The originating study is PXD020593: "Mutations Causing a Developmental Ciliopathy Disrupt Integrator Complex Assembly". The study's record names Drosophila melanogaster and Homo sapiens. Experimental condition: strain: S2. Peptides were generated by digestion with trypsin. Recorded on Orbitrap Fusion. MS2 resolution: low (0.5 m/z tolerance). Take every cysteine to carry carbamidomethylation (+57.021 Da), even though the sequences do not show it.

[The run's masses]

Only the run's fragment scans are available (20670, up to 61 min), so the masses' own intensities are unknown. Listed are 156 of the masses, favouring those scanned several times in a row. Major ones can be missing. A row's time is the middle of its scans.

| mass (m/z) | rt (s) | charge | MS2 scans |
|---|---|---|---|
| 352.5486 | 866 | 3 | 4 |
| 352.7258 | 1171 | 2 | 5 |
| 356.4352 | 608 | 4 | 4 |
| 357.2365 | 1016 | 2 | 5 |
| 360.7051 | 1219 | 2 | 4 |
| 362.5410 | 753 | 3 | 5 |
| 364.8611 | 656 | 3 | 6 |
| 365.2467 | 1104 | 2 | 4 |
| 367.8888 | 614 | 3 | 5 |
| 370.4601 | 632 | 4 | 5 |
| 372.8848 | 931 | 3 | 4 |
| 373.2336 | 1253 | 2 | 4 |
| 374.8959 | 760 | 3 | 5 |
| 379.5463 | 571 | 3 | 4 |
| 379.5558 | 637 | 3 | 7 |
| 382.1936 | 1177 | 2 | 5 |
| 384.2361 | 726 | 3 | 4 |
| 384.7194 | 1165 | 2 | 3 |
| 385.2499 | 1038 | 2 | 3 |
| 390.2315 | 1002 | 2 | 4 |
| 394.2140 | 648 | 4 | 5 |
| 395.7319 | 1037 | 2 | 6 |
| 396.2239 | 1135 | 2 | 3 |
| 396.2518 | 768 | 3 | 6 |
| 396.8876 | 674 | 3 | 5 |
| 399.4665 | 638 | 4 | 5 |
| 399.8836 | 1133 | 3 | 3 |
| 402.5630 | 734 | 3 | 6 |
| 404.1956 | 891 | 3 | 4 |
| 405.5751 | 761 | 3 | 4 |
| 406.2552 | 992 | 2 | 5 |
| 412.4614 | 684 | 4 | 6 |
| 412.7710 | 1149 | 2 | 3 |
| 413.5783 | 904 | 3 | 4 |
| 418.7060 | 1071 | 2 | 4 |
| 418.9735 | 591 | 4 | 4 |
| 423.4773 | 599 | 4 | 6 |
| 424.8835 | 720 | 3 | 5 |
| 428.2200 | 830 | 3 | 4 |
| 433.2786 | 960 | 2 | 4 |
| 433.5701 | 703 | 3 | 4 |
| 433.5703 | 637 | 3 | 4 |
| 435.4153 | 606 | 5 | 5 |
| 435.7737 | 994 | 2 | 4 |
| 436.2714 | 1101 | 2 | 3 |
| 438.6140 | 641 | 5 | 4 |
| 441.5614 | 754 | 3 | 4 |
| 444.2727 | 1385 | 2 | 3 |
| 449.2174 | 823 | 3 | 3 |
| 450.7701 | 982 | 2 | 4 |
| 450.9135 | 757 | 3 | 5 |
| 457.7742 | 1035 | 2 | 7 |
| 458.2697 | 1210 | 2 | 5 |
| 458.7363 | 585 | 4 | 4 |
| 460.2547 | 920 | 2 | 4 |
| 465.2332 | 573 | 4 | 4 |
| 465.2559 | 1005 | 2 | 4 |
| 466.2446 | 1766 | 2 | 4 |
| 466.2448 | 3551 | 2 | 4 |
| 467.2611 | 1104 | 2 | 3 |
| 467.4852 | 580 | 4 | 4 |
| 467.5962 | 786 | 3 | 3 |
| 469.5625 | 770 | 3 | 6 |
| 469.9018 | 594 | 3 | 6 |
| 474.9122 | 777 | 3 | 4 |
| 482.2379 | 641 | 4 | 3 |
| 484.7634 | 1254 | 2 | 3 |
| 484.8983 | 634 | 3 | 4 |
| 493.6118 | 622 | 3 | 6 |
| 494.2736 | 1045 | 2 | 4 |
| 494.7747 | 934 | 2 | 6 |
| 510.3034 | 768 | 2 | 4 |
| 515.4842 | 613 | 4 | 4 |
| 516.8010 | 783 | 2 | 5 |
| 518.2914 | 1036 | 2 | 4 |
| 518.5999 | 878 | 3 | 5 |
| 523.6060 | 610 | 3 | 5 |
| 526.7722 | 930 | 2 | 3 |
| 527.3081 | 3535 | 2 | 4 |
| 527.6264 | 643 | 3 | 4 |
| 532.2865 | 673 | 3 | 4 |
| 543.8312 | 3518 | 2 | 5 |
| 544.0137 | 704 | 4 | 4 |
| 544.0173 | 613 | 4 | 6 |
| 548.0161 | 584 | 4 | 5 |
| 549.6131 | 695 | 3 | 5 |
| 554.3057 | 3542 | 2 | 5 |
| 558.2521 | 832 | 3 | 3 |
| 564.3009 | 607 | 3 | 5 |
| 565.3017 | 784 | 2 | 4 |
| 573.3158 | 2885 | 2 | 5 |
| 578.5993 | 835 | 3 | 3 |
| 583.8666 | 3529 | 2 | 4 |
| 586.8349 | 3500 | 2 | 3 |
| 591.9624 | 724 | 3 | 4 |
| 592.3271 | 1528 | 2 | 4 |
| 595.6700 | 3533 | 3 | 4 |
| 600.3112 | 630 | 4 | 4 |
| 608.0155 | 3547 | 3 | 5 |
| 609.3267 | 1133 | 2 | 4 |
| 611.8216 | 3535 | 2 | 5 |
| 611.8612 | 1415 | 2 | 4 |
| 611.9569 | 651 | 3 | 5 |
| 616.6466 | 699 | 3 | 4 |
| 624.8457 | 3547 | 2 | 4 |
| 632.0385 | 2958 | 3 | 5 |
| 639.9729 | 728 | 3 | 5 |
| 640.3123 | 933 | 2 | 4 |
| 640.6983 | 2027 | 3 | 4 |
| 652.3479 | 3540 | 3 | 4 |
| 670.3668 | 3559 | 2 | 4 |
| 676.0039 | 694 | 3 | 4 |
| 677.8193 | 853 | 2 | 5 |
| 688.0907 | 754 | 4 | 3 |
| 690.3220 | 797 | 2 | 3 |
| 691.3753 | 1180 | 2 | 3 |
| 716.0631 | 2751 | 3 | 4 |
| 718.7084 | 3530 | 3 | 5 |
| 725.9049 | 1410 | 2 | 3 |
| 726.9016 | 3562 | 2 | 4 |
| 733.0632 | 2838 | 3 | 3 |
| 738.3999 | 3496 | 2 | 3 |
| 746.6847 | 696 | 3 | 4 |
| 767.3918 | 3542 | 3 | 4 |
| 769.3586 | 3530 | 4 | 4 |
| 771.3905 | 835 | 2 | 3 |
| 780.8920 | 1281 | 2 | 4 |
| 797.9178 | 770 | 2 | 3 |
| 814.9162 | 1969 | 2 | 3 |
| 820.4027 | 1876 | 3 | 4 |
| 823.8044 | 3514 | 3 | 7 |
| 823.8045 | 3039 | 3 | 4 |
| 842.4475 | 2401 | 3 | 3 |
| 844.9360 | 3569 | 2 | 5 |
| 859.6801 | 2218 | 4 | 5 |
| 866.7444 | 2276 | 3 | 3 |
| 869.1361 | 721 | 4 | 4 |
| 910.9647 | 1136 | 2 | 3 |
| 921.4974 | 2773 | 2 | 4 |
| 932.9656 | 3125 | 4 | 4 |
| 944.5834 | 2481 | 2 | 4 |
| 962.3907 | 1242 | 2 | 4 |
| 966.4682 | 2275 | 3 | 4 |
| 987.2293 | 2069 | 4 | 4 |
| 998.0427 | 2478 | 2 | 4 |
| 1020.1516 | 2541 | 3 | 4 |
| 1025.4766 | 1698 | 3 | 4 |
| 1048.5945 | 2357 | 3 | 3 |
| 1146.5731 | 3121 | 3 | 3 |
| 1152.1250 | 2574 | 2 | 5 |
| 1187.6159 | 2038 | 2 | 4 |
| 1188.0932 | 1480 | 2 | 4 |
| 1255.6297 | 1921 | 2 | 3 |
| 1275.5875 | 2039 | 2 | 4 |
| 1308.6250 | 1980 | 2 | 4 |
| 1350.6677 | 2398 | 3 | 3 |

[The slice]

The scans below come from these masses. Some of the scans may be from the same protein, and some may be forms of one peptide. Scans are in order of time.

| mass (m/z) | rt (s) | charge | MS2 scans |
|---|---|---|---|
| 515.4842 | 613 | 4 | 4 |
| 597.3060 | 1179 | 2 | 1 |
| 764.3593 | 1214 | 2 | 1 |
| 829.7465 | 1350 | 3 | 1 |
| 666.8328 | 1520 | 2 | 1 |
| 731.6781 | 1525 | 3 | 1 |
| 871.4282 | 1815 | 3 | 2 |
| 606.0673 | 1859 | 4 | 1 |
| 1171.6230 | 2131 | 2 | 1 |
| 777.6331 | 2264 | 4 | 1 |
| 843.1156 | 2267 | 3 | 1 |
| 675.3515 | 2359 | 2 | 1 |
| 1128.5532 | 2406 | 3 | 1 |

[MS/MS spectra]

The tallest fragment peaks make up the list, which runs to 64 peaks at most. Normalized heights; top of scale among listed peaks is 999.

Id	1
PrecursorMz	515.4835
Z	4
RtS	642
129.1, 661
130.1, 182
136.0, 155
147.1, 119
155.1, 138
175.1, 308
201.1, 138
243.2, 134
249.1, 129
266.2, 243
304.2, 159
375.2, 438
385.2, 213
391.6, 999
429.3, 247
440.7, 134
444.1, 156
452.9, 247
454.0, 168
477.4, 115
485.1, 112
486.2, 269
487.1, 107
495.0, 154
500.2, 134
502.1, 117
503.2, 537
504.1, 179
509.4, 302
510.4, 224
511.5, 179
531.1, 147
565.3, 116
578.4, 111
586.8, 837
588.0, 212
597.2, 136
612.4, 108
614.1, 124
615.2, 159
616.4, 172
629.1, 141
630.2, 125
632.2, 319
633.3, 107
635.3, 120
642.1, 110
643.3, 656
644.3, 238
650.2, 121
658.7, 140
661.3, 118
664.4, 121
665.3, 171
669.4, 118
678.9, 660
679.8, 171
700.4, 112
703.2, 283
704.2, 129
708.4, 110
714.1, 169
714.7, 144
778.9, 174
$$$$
Peak annotations: 175.1 = y1 +R, 304.2 = y2 +E, 375.2 = y3 +A, 503.2 = y4 +Q, 632.2 = y5 +E, 703.2 = y6 +A, 509.4 = y13+++, 266.2 = b2 +HQ, 586.8 = b9++, 391.6 = b9+++, 643.3 = b10++ +L, 678.9 = b11++ +A, 778.9 = b13++ +AE, 249.1 = b2-NH3, 504.1 = y4 isotope, 633.3 = y5 isotope, 704.2 = y6 isotope
Peptide: HQHMHDRDDLAAEQAER (almost certain, 99%)
From: FACT complex subunit spt16 (dre4, Q8IRG6)

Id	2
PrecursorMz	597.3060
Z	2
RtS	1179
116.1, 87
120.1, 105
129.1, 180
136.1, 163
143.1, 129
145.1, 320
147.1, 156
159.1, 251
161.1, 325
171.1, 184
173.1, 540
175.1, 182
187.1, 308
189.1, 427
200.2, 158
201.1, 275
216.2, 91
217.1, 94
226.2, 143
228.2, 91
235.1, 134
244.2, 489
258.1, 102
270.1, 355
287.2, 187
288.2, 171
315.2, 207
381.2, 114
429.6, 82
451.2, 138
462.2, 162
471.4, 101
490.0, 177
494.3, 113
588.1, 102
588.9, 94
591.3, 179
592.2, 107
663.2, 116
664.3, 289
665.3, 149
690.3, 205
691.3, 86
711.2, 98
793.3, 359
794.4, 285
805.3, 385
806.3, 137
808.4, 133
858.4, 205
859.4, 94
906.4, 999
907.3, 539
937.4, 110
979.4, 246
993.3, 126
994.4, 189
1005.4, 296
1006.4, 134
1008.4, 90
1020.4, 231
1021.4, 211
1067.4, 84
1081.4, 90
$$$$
Peak annotations: 147.1 = y1 +K, 244.2 = y2 +P, 315.2 = y3 +A, 462.2 = y4 +F, 591.3 = y5 +E, 690.3 = y6 +V, 805.3 = y7 +D, 906.4 = y8 +T, 1005.4 = y9 +V, 189.1 = b2 +TS, 129.1 = y1-H2O, 226.2 = y2-H2O, 171.1 = b2-H2O, 270.1 = b3-H2O, 161.1 = a2, 120.1 = immonium F, 691.3 = y6 isotope, 806.3 = y7 isotope, 907.3 = y8 isotope, 1006.4 = y9 isotope
Peptide: TSVTDVEFAPK (almost certain, 99%)
From: Nucleoporin seh1 (Nup44A, Q7K2X8)

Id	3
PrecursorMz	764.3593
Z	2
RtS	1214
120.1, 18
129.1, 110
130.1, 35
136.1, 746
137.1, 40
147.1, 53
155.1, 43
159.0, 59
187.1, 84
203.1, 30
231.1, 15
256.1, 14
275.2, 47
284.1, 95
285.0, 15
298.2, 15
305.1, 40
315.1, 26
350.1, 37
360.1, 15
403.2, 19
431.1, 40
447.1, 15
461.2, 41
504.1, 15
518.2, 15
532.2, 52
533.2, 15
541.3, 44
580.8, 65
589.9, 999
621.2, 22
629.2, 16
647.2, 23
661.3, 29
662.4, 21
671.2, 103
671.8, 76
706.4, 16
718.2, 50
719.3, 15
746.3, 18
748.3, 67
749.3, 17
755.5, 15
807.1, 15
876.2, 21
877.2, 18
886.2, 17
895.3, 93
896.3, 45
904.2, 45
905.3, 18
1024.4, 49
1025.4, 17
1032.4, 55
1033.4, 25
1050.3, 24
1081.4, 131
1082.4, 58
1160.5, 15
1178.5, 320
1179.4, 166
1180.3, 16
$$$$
Peak annotations: 147.1 = y1 +K, 275.2 = y2 +K, 461.2 = y3 +W, 532.2 = y4 +A, 661.3 = y5 +E, 748.3 = y6 +S, 895.3 = y7 +F, 1024.4 = y8 +E, 1081.4 = y9 +G, 541.3 = y9++, 1178.5 = y10 +P, 589.9 = y10++, 671.2 = y11++ +Y, 187.1 = b2 +DA, 350.1 = b3 +Y, 129.1 = y1-H2O, 1050.3 = b10-NH3, 136.1 = immonium Y, 533.2 = y4 isotope, 749.3 = y6 isotope, 896.3 = y7 isotope, 1025.4 = y8 isotope, 1082.4 = y9 isotope, 1179.4 = y10 isotope
Peptide: DAYPGEFSEAWKK (almost certain, 99%)
From: FACT complex subunit spt16 (dre4, Q8IRG6)

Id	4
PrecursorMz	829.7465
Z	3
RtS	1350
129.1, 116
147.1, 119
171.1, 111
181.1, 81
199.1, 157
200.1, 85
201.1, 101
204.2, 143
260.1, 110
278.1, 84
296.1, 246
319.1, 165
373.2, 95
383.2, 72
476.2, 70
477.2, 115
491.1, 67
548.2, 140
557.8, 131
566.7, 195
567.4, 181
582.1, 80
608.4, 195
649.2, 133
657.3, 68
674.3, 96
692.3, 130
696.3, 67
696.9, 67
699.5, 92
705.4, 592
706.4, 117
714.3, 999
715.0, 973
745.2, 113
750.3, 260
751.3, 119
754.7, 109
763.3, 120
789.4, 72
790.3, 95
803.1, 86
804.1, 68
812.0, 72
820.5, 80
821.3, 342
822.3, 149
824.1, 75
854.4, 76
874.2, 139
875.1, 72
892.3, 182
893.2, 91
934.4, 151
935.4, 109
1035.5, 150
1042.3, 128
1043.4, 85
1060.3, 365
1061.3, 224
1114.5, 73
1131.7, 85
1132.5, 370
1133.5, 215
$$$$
Peak annotations: 147.1 = y1 +K, 319.1 = y3 +TA, 477.2 = y5 +SA, 548.2 = y6 +A, 649.2 = y7 +T, 821.3 = y9 +AT, 934.4 = y10 +L, 1035.5 = y11 +T, 1132.5 = y12 +P, 566.7 = y12++, 714.3 = y15++ +PPT, 763.3 = b8, 892.3 = b9 +E, 1060.3 = b11 +PA, 1114.5 = y12-H2O, 608.4 = y13-H2O++, 705.4 = y15-H2O++, 789.4 = y17-H2O++, 582.1 = b7-H2O, 745.2 = b8-H2O, 874.2 = b9-H2O, 1042.3 = b11-H2O, 201.1 = b2 or y2-NH3, 750.3 = y8 or y16++, 822.3 = y9 isotope, 875.1 = b9-H2O isotope, 893.2 = b9 isotope, 935.4 = y10 isotope, 1043.4 = b11-H2O isotope, 1061.3 = b11 isotope, 1133.5 = y12 isotope
Peptide: AEGSGPTYEPAPPTPTLATTASATAK (almost certain, 99%)
From: Nucleoporin seh1 (Nup44A, Q7K2X8)

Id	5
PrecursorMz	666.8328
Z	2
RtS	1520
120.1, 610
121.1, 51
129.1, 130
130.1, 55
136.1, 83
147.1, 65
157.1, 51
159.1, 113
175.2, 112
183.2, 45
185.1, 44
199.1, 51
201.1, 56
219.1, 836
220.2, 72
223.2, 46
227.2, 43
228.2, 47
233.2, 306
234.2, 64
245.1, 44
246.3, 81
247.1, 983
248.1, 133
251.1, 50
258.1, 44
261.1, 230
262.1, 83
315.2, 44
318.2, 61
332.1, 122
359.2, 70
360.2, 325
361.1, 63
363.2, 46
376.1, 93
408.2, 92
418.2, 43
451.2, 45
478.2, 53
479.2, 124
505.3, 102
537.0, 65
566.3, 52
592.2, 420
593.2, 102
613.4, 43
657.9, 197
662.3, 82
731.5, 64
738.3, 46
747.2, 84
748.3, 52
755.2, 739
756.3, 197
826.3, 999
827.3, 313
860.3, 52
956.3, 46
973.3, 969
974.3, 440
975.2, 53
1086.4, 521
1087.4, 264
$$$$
Peak annotations: 175.2 = y1 +R, 262.1 = y2 +S, 376.1 = y3 +N, 505.3 = y4 +E, 592.2 = y5 +S, 755.2 = y6 +Y, 826.3 = y7 +A, 973.3 = y8 +F, 1086.4 = y9 +L, 247.1 = b2 +VF, 360.2 = b3 +L, 157.1 = y1-H2O, 245.1 = y2-NH3, 359.2 = y3-NH3, 738.3 = y6-NH3, 956.3 = y8-NH3, 219.1 = a2, 332.1 = a3, 479.2 = a4, 657.9 = precursor-H2O++, 120.1 = immonium F, 136.1 = immonium Y, 361.1 = b3 isotope, 593.2 = y5 isotope, 756.3 = y6 isotope, 827.3 = y7 isotope, 974.3 = y8 isotope, 1087.4 = y9 isotope
Peptide: VFLFAYSENSR (almost certain, 99%)
From: Nucleoporin seh1 (Nup44A, Q7K2X8)

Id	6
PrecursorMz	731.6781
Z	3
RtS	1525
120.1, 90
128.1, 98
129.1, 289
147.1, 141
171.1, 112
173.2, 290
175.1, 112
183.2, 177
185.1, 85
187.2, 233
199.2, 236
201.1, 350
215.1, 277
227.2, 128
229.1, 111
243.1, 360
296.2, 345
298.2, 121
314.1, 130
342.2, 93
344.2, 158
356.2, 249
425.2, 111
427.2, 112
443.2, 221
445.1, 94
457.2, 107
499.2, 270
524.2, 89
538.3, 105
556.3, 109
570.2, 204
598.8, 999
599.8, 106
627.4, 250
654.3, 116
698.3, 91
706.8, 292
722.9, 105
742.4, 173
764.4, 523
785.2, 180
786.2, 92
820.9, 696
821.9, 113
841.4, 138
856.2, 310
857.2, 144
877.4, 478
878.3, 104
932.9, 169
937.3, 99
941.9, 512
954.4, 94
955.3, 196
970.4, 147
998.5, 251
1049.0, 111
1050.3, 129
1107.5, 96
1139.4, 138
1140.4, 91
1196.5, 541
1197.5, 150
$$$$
Peak annotations: 175.1 = y1 +R, 524.2 = y4 +SFD, 785.2 = y6 +TC, 856.2 = y7 +A, 955.3 = y8 +V, 954.4 = b8, 1139.4 = b10 +GQ, 570.2 = b10++, 187.2 = b2 or b3++, 120.1 = immonium F, 786.2 = y6 isotope, 857.2 = y7 isotope, 1140.4 = b10 isotope
Peptide: VSWAHPEFGQVVATCSFDR (highly likely, 90%)
From: Nucleoporin seh1 (Nup44A, Q7K2X8)

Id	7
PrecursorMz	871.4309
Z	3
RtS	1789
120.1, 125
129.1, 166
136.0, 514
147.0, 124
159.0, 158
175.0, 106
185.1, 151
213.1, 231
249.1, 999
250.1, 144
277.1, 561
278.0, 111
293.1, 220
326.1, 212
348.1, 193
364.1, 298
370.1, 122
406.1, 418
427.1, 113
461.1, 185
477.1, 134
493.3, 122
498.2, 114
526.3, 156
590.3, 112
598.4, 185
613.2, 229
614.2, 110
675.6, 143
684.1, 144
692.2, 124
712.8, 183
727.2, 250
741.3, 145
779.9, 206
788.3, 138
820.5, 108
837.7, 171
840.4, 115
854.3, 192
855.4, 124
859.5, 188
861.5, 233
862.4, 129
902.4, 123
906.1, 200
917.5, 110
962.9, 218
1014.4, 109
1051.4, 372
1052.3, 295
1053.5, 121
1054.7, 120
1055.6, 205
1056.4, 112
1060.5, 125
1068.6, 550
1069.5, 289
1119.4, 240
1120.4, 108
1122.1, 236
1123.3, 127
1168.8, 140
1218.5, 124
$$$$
Peak annotations: 147.0 = y1 +K, 348.1 = y3 +SN, 461.1 = y4 +I, 590.3 = y5 +E, 727.2 = y6 +H, 855.4 = y7 +Q, 1051.4 = y9 +PV, 526.3 = y9++, 840.4 = y14++, 906.1 = y15++ +M, 1068.6 = y18++ +PDI, 1168.8 = y20++ +EA, 277.1 = b2 +IY, 406.1 = b3 +E, 477.1 = b4 +A, 249.1 = a2, 136.0 = immonium Y, 159.0 = immonium W, 1052.3 = y9 isotope
Peptide: IYEAPDIMNLSQWPVQHEISNK (almost certain, 99%)
From: Nucleoporin seh1 (Nup44A, Q7K2X8)

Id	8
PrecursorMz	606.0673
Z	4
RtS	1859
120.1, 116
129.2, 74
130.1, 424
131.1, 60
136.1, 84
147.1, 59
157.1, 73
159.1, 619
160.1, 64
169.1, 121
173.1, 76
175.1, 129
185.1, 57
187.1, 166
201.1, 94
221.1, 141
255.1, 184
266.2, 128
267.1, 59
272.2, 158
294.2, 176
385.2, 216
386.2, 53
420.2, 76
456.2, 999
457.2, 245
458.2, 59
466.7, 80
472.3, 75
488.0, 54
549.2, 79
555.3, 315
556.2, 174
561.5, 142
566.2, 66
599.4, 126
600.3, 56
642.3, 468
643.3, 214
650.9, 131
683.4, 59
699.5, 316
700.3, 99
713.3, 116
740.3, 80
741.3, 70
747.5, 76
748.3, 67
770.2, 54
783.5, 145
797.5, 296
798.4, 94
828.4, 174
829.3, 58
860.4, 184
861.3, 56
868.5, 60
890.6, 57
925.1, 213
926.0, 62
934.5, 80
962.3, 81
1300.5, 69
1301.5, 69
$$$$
Peak annotations: 175.1 = y1 +R, 272.2 = y2 +P, 456.2 = y4 +AL, 555.3 = y5 +V, 642.3 = y6 +S, 828.4 = y7 +W, 561.5 = y10++ +PPV, 201.1 = b2 +LS, 740.3 = b7, 1300.5 = b11, 650.9 = b11++, 699.5 = b12++ +P, 466.7 = b12+++, 797.5 = b14++ +PV, 890.6 = b15++ +W, 157.1 = y1-H2O, 255.1 = y2-NH3, 925.1 = b16-H2O++, 173.1 = a2, 385.2 = y3 or b4, 120.1 = immonium F, 159.1 = immonium W, 457.2 = y4 isotope, 643.3 = y6 isotope, 829.3 = y7 isotope, 1301.5 = b11 isotope
Peptide: LSSPFHAFFHEPPVWSVALPR (almost certain, 99%)
From: Heat shock protein 22 (Hsp22, P02515)

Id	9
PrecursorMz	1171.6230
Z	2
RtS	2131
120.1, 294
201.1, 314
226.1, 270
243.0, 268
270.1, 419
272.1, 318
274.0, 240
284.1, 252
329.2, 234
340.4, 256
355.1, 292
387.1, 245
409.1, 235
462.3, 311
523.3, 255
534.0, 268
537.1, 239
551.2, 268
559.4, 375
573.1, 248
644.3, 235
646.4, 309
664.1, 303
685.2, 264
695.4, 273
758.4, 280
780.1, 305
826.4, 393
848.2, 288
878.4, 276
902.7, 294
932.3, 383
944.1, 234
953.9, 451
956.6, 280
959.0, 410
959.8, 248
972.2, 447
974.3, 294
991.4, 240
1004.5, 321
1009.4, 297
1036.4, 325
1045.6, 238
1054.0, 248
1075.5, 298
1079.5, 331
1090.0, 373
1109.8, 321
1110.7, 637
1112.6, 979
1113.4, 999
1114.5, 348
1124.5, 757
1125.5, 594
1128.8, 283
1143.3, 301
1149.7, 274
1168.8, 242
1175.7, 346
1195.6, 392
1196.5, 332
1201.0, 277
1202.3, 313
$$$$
Peak annotations: 462.3 = y4, 646.4 = y6 +AI, 1124.5 = y10, 1195.6 = y11 +A, 270.1 = b3 +IGV, 826.4 = b9, 1009.4 = y9-H2O, 355.1 = a4, 120.1 = immonium F, 1125.5 = y10 isotope, 1196.5 = y11 isotope
Peptide: IGVIGGSLEYTGAPYFAAISSIR (highly likely, 90%)
From: ATP-dependent (S)-NAD(P)H-hydrate dehydratase (Naxd, Q9VVW8)

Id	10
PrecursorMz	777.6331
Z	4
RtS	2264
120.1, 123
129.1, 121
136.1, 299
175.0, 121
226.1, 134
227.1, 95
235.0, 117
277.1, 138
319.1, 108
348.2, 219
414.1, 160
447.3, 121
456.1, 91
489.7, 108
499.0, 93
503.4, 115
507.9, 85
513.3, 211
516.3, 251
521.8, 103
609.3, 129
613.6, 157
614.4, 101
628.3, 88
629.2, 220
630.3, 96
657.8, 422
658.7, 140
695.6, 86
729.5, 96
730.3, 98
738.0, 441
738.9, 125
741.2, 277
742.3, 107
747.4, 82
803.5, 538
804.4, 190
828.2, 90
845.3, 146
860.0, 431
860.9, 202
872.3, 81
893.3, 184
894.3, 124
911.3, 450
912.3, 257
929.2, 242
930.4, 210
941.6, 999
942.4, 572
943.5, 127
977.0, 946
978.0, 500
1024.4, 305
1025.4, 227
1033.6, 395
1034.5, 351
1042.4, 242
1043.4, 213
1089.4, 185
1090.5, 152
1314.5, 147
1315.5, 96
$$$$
Peak annotations: 175.0 = y1 +R, 516.3 = y4 +NNI, 629.2 = y5 +I, 845.3 = y7 +SE, 1089.4 = y9 +DE, 609.3 = y10++ +K, 1314.5 = y11 +P, 657.8 = y11++, 738.0 = y12++ +C, 803.5 = y13++ +M, 860.0 = y14++ +L, 941.6 = y15++ +Y, 977.0 = y16++ +A, 1033.6 = y17++ +I, 277.1 = b2 +FE, 414.1 = b3 +H, 513.3 = b4 +V, 628.3 = b5 +D, 741.2 = b6 +I, 828.2 = b7 +S, 929.2 = b8 +T, 1042.4 = b9 +I, 521.8 = b9++, 911.3 = b8-H2O, 1024.4 = b9-H2O or y17-H2O++, 120.1 = immonium F, 136.1 = immonium Y, 630.3 = y5 isotope, 742.3 = b6 isotope, 912.3 = b8-H2O isotope, 1090.5 = y9 isotope, 1315.5 = y11 isotope
Peptide: FEHVDISTIIAYLMCPKDESEINNIR (almost certain, 99%)
From: FACT complex subunit spt16 (dre4, Q8IRG6)

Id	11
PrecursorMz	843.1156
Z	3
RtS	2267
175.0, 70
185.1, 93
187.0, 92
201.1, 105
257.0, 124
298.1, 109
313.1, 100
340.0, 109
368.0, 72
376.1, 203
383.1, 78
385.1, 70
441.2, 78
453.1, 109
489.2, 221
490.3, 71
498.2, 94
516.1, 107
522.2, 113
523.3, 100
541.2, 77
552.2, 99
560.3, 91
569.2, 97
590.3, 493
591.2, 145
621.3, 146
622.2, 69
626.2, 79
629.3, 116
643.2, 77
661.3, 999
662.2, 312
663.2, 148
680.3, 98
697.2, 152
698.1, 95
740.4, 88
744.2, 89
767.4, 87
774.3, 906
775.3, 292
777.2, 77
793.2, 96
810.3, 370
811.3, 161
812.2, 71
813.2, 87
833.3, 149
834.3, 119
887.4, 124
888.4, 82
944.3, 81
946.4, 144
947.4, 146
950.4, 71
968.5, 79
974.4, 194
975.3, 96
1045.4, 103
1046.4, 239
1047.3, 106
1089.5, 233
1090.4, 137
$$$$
Peak annotations: 175.0 = y1 +R, 376.1 = y3 +NS, 489.2 = y4 +I, 590.3 = y5 +T, 661.3 = y6 +A, 774.3 = y7 +I, 887.4 = y8 +L, 974.4 = y9 +S, 1089.5 = y10 +D, 185.1 = b2 +AL, 313.1 = b3 +Q, 441.2 = b4 +Q, 569.2 = b5 +Q, 697.2 = b6 +Q, 810.3 = b7 +I, 968.5 = b9 +GT, 777.2 = b14++, 643.2 = y6-H2O, 552.2 = b5-NH3, 950.4 = b9-H2O, 490.3 = y4 isotope, 591.2 = y5 isotope, 662.2 = y6 isotope, 775.3 = y7 isotope, 811.3 = b7 isotope, 888.4 = y8 isotope, 975.3 = y9 isotope, 1090.4 = y10 isotope
Peptide: ALQQQQIGTLEDLDSLIATINSR (almost certain, 99%)
From: Actin-related protein 5 (Arp5, Q9VEC3)

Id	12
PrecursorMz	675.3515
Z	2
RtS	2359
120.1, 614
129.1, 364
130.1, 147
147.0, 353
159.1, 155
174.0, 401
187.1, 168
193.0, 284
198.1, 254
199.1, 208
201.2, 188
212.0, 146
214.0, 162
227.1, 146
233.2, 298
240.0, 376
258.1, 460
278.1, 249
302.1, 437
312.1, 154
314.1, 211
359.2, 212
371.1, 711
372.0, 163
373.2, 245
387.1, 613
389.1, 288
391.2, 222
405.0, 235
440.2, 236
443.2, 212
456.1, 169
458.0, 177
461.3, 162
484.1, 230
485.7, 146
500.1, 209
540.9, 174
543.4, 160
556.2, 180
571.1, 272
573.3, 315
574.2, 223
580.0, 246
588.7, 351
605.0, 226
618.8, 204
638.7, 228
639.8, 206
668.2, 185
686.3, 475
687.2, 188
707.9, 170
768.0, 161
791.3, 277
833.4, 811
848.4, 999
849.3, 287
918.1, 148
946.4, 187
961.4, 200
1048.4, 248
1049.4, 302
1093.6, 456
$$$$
Peak annotations: 147.0 = y1 +K, 278.1 = y2 +M, 391.2 = y3 +I, 791.3 = y6 +WTL, 848.4 = y7 +G, 961.4 = y8 +I, 1048.4 = y9 +S, 588.7 = y10++ +Q, 174.0 = b1 +(+42.01)-M, 302.1 = b2 +Q, 389.1 = b3 +S, 129.1 = y1-H2O, 373.2 = y3-H2O, 371.1 = b3-H2O, 484.1 = b4-H2O, 159.1 = immonium W, 849.3 = y7 isotope
Peptide: (+42.01)-MQSIGWTLIMK (almost certain, 99%)
From: non-specific serine/threonine protein kinase (Dmel\CG1227, Q9VI84)

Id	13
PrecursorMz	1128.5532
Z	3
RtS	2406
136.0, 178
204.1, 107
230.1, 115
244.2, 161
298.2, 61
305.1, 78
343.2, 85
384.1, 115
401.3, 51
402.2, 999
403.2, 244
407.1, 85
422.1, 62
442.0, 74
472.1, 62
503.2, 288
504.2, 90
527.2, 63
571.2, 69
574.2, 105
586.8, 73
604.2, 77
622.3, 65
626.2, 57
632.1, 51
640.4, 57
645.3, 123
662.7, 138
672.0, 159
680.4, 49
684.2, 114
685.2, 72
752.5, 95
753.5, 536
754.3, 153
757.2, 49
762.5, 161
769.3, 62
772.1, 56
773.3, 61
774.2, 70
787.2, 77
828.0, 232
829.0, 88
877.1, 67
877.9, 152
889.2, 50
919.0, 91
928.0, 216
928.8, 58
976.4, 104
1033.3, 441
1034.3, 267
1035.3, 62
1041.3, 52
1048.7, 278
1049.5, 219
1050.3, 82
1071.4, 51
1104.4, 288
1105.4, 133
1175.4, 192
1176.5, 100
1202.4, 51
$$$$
Peak annotations: 204.1 = y2 +GK, 305.1 = y3 +T, 402.2 = y4 +P, 503.2 = y5 +T, 574.2 = y6 +A, 645.3 = y7 +A, 774.2 = y8 +E, 889.2 = y9 +D, 976.4 = y10 +S, 1033.3 = y11 +G, 1104.4 = y12 +A, 1175.4 = y13 +A, 571.2 = b5, 684.2 = b6 +L, 1071.4 = b9 +SWN, 762.5 = b13++, 828.0 = b14++ +M, 928.0 = b16++ +VT, 1048.7 = b18++ +QL, 384.1 = y4-H2O, 919.0 = b16-H2O++, 136.0 = immonium Y, 403.2 = y4 isotope, 504.2 = y5 isotope, 1034.3 = y11 isotope, 1105.4 = y12 isotope, 1176.5 = y13 isotope
Peptide: LPLSCLSWNTSTYMVTQLLAAGSDEAATPTGK (highly likely, 90%)
From: Nucleoporin seh1 (Nup44A, Q7K2X8)

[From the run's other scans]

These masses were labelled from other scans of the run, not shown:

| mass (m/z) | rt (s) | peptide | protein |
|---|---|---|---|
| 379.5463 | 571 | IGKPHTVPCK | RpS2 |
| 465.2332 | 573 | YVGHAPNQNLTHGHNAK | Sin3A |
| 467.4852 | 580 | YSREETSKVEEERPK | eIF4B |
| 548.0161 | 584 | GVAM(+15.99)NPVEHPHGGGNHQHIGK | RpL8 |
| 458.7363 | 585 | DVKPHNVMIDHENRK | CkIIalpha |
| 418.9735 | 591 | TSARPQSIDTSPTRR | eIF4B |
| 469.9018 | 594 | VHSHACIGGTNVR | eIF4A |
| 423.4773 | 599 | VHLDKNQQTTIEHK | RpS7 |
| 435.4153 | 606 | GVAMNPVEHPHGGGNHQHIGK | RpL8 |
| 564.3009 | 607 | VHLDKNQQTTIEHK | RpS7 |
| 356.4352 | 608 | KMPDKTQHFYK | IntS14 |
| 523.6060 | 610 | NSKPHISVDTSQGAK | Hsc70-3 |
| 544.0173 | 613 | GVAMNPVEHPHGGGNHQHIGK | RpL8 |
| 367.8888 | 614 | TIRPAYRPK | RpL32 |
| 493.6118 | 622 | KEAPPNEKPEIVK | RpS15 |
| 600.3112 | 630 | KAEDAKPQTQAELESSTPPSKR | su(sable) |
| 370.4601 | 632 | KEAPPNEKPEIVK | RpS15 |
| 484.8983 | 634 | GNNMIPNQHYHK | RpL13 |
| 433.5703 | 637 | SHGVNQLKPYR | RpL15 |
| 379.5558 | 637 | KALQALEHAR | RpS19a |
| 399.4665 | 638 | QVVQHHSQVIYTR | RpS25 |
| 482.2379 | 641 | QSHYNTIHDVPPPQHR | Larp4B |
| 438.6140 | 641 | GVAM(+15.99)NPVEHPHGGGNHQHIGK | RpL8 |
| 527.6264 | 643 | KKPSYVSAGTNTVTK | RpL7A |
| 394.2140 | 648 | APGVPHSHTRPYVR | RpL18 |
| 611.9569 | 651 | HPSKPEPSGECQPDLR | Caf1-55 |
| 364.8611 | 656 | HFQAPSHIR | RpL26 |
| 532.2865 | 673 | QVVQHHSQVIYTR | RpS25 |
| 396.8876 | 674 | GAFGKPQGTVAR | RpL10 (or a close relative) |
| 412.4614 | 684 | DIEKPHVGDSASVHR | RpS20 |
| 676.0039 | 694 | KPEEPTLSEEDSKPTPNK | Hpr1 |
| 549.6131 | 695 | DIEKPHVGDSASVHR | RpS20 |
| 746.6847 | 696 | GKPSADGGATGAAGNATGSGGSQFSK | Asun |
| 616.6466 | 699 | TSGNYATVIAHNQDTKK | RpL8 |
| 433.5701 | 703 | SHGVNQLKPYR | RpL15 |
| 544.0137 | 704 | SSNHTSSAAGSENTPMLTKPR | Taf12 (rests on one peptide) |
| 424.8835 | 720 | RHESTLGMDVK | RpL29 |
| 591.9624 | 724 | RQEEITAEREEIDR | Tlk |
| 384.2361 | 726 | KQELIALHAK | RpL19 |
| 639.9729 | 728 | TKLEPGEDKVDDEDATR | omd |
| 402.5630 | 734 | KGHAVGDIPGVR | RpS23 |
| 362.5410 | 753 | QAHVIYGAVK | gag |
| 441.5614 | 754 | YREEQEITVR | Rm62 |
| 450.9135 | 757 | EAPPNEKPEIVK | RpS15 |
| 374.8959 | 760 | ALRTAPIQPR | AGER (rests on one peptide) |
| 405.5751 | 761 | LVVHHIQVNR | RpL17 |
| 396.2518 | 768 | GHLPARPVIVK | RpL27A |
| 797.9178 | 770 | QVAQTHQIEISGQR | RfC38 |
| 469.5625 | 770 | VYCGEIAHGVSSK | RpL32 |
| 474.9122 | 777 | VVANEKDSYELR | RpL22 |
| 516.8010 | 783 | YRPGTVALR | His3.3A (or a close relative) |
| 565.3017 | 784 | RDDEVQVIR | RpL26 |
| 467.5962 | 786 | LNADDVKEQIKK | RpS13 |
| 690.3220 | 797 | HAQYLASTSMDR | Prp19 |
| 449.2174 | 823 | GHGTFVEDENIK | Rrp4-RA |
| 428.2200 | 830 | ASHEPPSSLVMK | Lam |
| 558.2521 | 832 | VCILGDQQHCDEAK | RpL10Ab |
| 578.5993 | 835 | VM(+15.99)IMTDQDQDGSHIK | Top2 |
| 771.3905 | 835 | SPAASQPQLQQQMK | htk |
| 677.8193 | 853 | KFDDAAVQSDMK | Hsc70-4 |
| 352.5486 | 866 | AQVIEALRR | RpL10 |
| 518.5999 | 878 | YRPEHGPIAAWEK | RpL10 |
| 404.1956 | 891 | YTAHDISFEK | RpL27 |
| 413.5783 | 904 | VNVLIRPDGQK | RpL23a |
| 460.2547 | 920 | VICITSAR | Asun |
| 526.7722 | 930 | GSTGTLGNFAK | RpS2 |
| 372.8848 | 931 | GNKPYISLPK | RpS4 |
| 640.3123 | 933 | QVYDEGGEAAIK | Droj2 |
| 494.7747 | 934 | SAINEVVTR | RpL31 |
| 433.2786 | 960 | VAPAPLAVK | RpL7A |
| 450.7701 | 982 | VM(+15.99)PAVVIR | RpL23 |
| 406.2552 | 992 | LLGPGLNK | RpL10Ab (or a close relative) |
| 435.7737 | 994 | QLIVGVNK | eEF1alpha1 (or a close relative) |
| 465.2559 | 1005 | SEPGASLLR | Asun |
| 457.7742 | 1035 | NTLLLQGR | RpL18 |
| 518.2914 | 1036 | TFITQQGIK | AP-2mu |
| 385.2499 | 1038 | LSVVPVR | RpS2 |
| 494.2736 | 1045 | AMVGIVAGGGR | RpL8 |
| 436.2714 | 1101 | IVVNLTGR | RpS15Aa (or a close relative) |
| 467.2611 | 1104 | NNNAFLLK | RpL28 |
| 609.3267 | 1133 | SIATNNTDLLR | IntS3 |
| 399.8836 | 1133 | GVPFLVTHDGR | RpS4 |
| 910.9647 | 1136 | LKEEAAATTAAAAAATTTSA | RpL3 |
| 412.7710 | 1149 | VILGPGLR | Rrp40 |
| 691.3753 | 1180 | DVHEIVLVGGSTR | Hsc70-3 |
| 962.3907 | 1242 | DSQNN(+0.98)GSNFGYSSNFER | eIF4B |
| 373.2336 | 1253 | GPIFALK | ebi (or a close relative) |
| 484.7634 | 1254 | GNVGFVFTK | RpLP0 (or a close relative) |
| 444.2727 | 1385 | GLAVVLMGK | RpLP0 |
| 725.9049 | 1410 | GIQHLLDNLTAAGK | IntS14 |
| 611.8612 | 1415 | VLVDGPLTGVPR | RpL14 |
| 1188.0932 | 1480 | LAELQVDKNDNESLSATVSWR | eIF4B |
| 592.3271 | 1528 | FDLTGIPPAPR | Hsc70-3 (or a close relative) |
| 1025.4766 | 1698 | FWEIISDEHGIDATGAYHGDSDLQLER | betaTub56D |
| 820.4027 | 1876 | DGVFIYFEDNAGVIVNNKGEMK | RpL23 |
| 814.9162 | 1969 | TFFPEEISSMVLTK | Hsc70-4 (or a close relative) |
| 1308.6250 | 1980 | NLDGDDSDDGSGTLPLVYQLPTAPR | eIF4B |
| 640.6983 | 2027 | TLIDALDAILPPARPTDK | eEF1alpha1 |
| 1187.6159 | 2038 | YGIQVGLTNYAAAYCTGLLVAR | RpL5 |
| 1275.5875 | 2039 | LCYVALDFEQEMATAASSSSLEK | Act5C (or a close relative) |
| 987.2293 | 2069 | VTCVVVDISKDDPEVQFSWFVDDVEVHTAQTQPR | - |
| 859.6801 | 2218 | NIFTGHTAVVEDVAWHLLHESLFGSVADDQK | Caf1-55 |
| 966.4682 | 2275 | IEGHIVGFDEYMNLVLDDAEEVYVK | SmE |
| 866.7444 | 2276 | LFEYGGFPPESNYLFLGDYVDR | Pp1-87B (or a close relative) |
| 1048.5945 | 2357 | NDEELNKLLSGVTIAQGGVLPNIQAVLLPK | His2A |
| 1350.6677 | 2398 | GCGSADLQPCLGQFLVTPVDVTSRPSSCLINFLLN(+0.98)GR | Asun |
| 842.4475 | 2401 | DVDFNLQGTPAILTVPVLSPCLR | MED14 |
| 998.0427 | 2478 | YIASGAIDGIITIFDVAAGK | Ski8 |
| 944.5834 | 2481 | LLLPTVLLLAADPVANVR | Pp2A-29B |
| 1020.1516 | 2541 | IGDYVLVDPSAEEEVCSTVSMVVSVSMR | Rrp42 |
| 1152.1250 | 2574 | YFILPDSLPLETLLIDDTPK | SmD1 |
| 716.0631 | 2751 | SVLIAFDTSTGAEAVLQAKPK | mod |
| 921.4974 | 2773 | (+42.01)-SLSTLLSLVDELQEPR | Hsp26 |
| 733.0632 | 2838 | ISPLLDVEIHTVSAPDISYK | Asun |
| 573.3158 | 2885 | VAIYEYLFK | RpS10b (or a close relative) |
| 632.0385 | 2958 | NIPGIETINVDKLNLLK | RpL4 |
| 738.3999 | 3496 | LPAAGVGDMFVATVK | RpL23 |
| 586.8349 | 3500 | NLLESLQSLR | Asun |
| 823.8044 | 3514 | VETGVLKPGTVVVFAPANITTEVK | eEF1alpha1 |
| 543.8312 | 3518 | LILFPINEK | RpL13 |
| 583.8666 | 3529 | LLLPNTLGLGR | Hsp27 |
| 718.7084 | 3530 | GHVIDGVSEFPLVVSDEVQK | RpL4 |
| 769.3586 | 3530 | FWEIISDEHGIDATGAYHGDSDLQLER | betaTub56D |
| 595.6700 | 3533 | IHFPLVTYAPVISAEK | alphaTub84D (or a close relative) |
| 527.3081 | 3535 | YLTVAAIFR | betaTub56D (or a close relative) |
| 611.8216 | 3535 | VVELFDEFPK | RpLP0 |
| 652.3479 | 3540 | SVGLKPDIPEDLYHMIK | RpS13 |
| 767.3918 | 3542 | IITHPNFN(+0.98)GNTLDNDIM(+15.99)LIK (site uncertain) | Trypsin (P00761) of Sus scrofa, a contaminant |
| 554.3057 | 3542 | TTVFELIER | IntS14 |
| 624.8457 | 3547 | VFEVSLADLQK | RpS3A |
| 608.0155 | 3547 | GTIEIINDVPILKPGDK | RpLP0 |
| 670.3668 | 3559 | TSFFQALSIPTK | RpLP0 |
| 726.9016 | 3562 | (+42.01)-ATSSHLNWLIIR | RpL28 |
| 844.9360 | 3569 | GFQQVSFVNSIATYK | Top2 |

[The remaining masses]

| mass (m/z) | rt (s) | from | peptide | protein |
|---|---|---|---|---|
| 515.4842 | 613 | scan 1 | HQHMHDRDDLAAEQAER | dre4 |
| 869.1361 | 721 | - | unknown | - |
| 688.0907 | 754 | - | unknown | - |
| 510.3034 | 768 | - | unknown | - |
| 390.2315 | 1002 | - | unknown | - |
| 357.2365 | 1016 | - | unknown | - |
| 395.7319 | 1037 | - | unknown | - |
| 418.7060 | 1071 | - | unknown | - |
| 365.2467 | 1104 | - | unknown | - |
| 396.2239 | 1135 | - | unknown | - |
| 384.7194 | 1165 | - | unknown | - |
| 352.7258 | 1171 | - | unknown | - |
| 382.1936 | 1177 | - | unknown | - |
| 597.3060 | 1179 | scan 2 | TSVTDVEFAPK | Nup44A |
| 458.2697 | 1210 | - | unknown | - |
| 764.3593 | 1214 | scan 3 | DAYPGEFSEAWKK | dre4 |
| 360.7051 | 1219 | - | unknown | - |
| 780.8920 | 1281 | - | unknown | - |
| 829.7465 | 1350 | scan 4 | AEGSGPTYEPAPPTPTLATTASATAK | Nup44A |
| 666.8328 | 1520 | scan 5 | VFLFAYSENSR | Nup44A |
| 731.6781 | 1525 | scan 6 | VSWAHPEFGQVVATCSFDR | Nup44A |
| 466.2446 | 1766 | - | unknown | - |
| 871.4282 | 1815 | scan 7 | IYEAPDIMNLSQWPVQHEISNK | Nup44A |
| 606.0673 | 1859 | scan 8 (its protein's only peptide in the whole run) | LSSPFHAFFHEPPVWSVALPR | Hsp22 (rests on one peptide) |
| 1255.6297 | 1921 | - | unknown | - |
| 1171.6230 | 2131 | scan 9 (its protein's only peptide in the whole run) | IGVIGGSLEYTGAPYFAAISSIR | Naxd (rests on one peptide) |
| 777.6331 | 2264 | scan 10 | FEHVDISTIIAYLMCPKDESEINNIR | dre4 |
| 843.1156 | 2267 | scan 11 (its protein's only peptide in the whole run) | ALQQQQIGTLEDLDSLIATINSR | Arp5 (rests on one peptide) |
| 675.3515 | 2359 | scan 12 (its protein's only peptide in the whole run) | (+42.01)-MQSIGWTLIMK | non-specific serine/threonine protein kinase (Q9VI84) (rests on one peptide) |
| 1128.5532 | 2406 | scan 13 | LPLSCLSWNTSTYMVTQLLAAGSDEAATPTGK | Nup44A |
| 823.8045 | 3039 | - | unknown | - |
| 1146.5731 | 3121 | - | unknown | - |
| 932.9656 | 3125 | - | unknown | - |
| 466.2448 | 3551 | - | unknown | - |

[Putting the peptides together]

- Scans 1, 3 and 10: 3 peptides of FACT complex subunit spt16 (dre4, Q8IRG6). These scans cover residues 141-153, 160-185 and 760-776 of its 1083 residues.
- Scans 2, 4, 5, 6, 7 and 13: 6 peptides of Nucleoporin seh1 (Nup44A, Q7K2X8). These scans cover residues 63-81, 115-125, 142-206 and 315-340 of its 354 residues.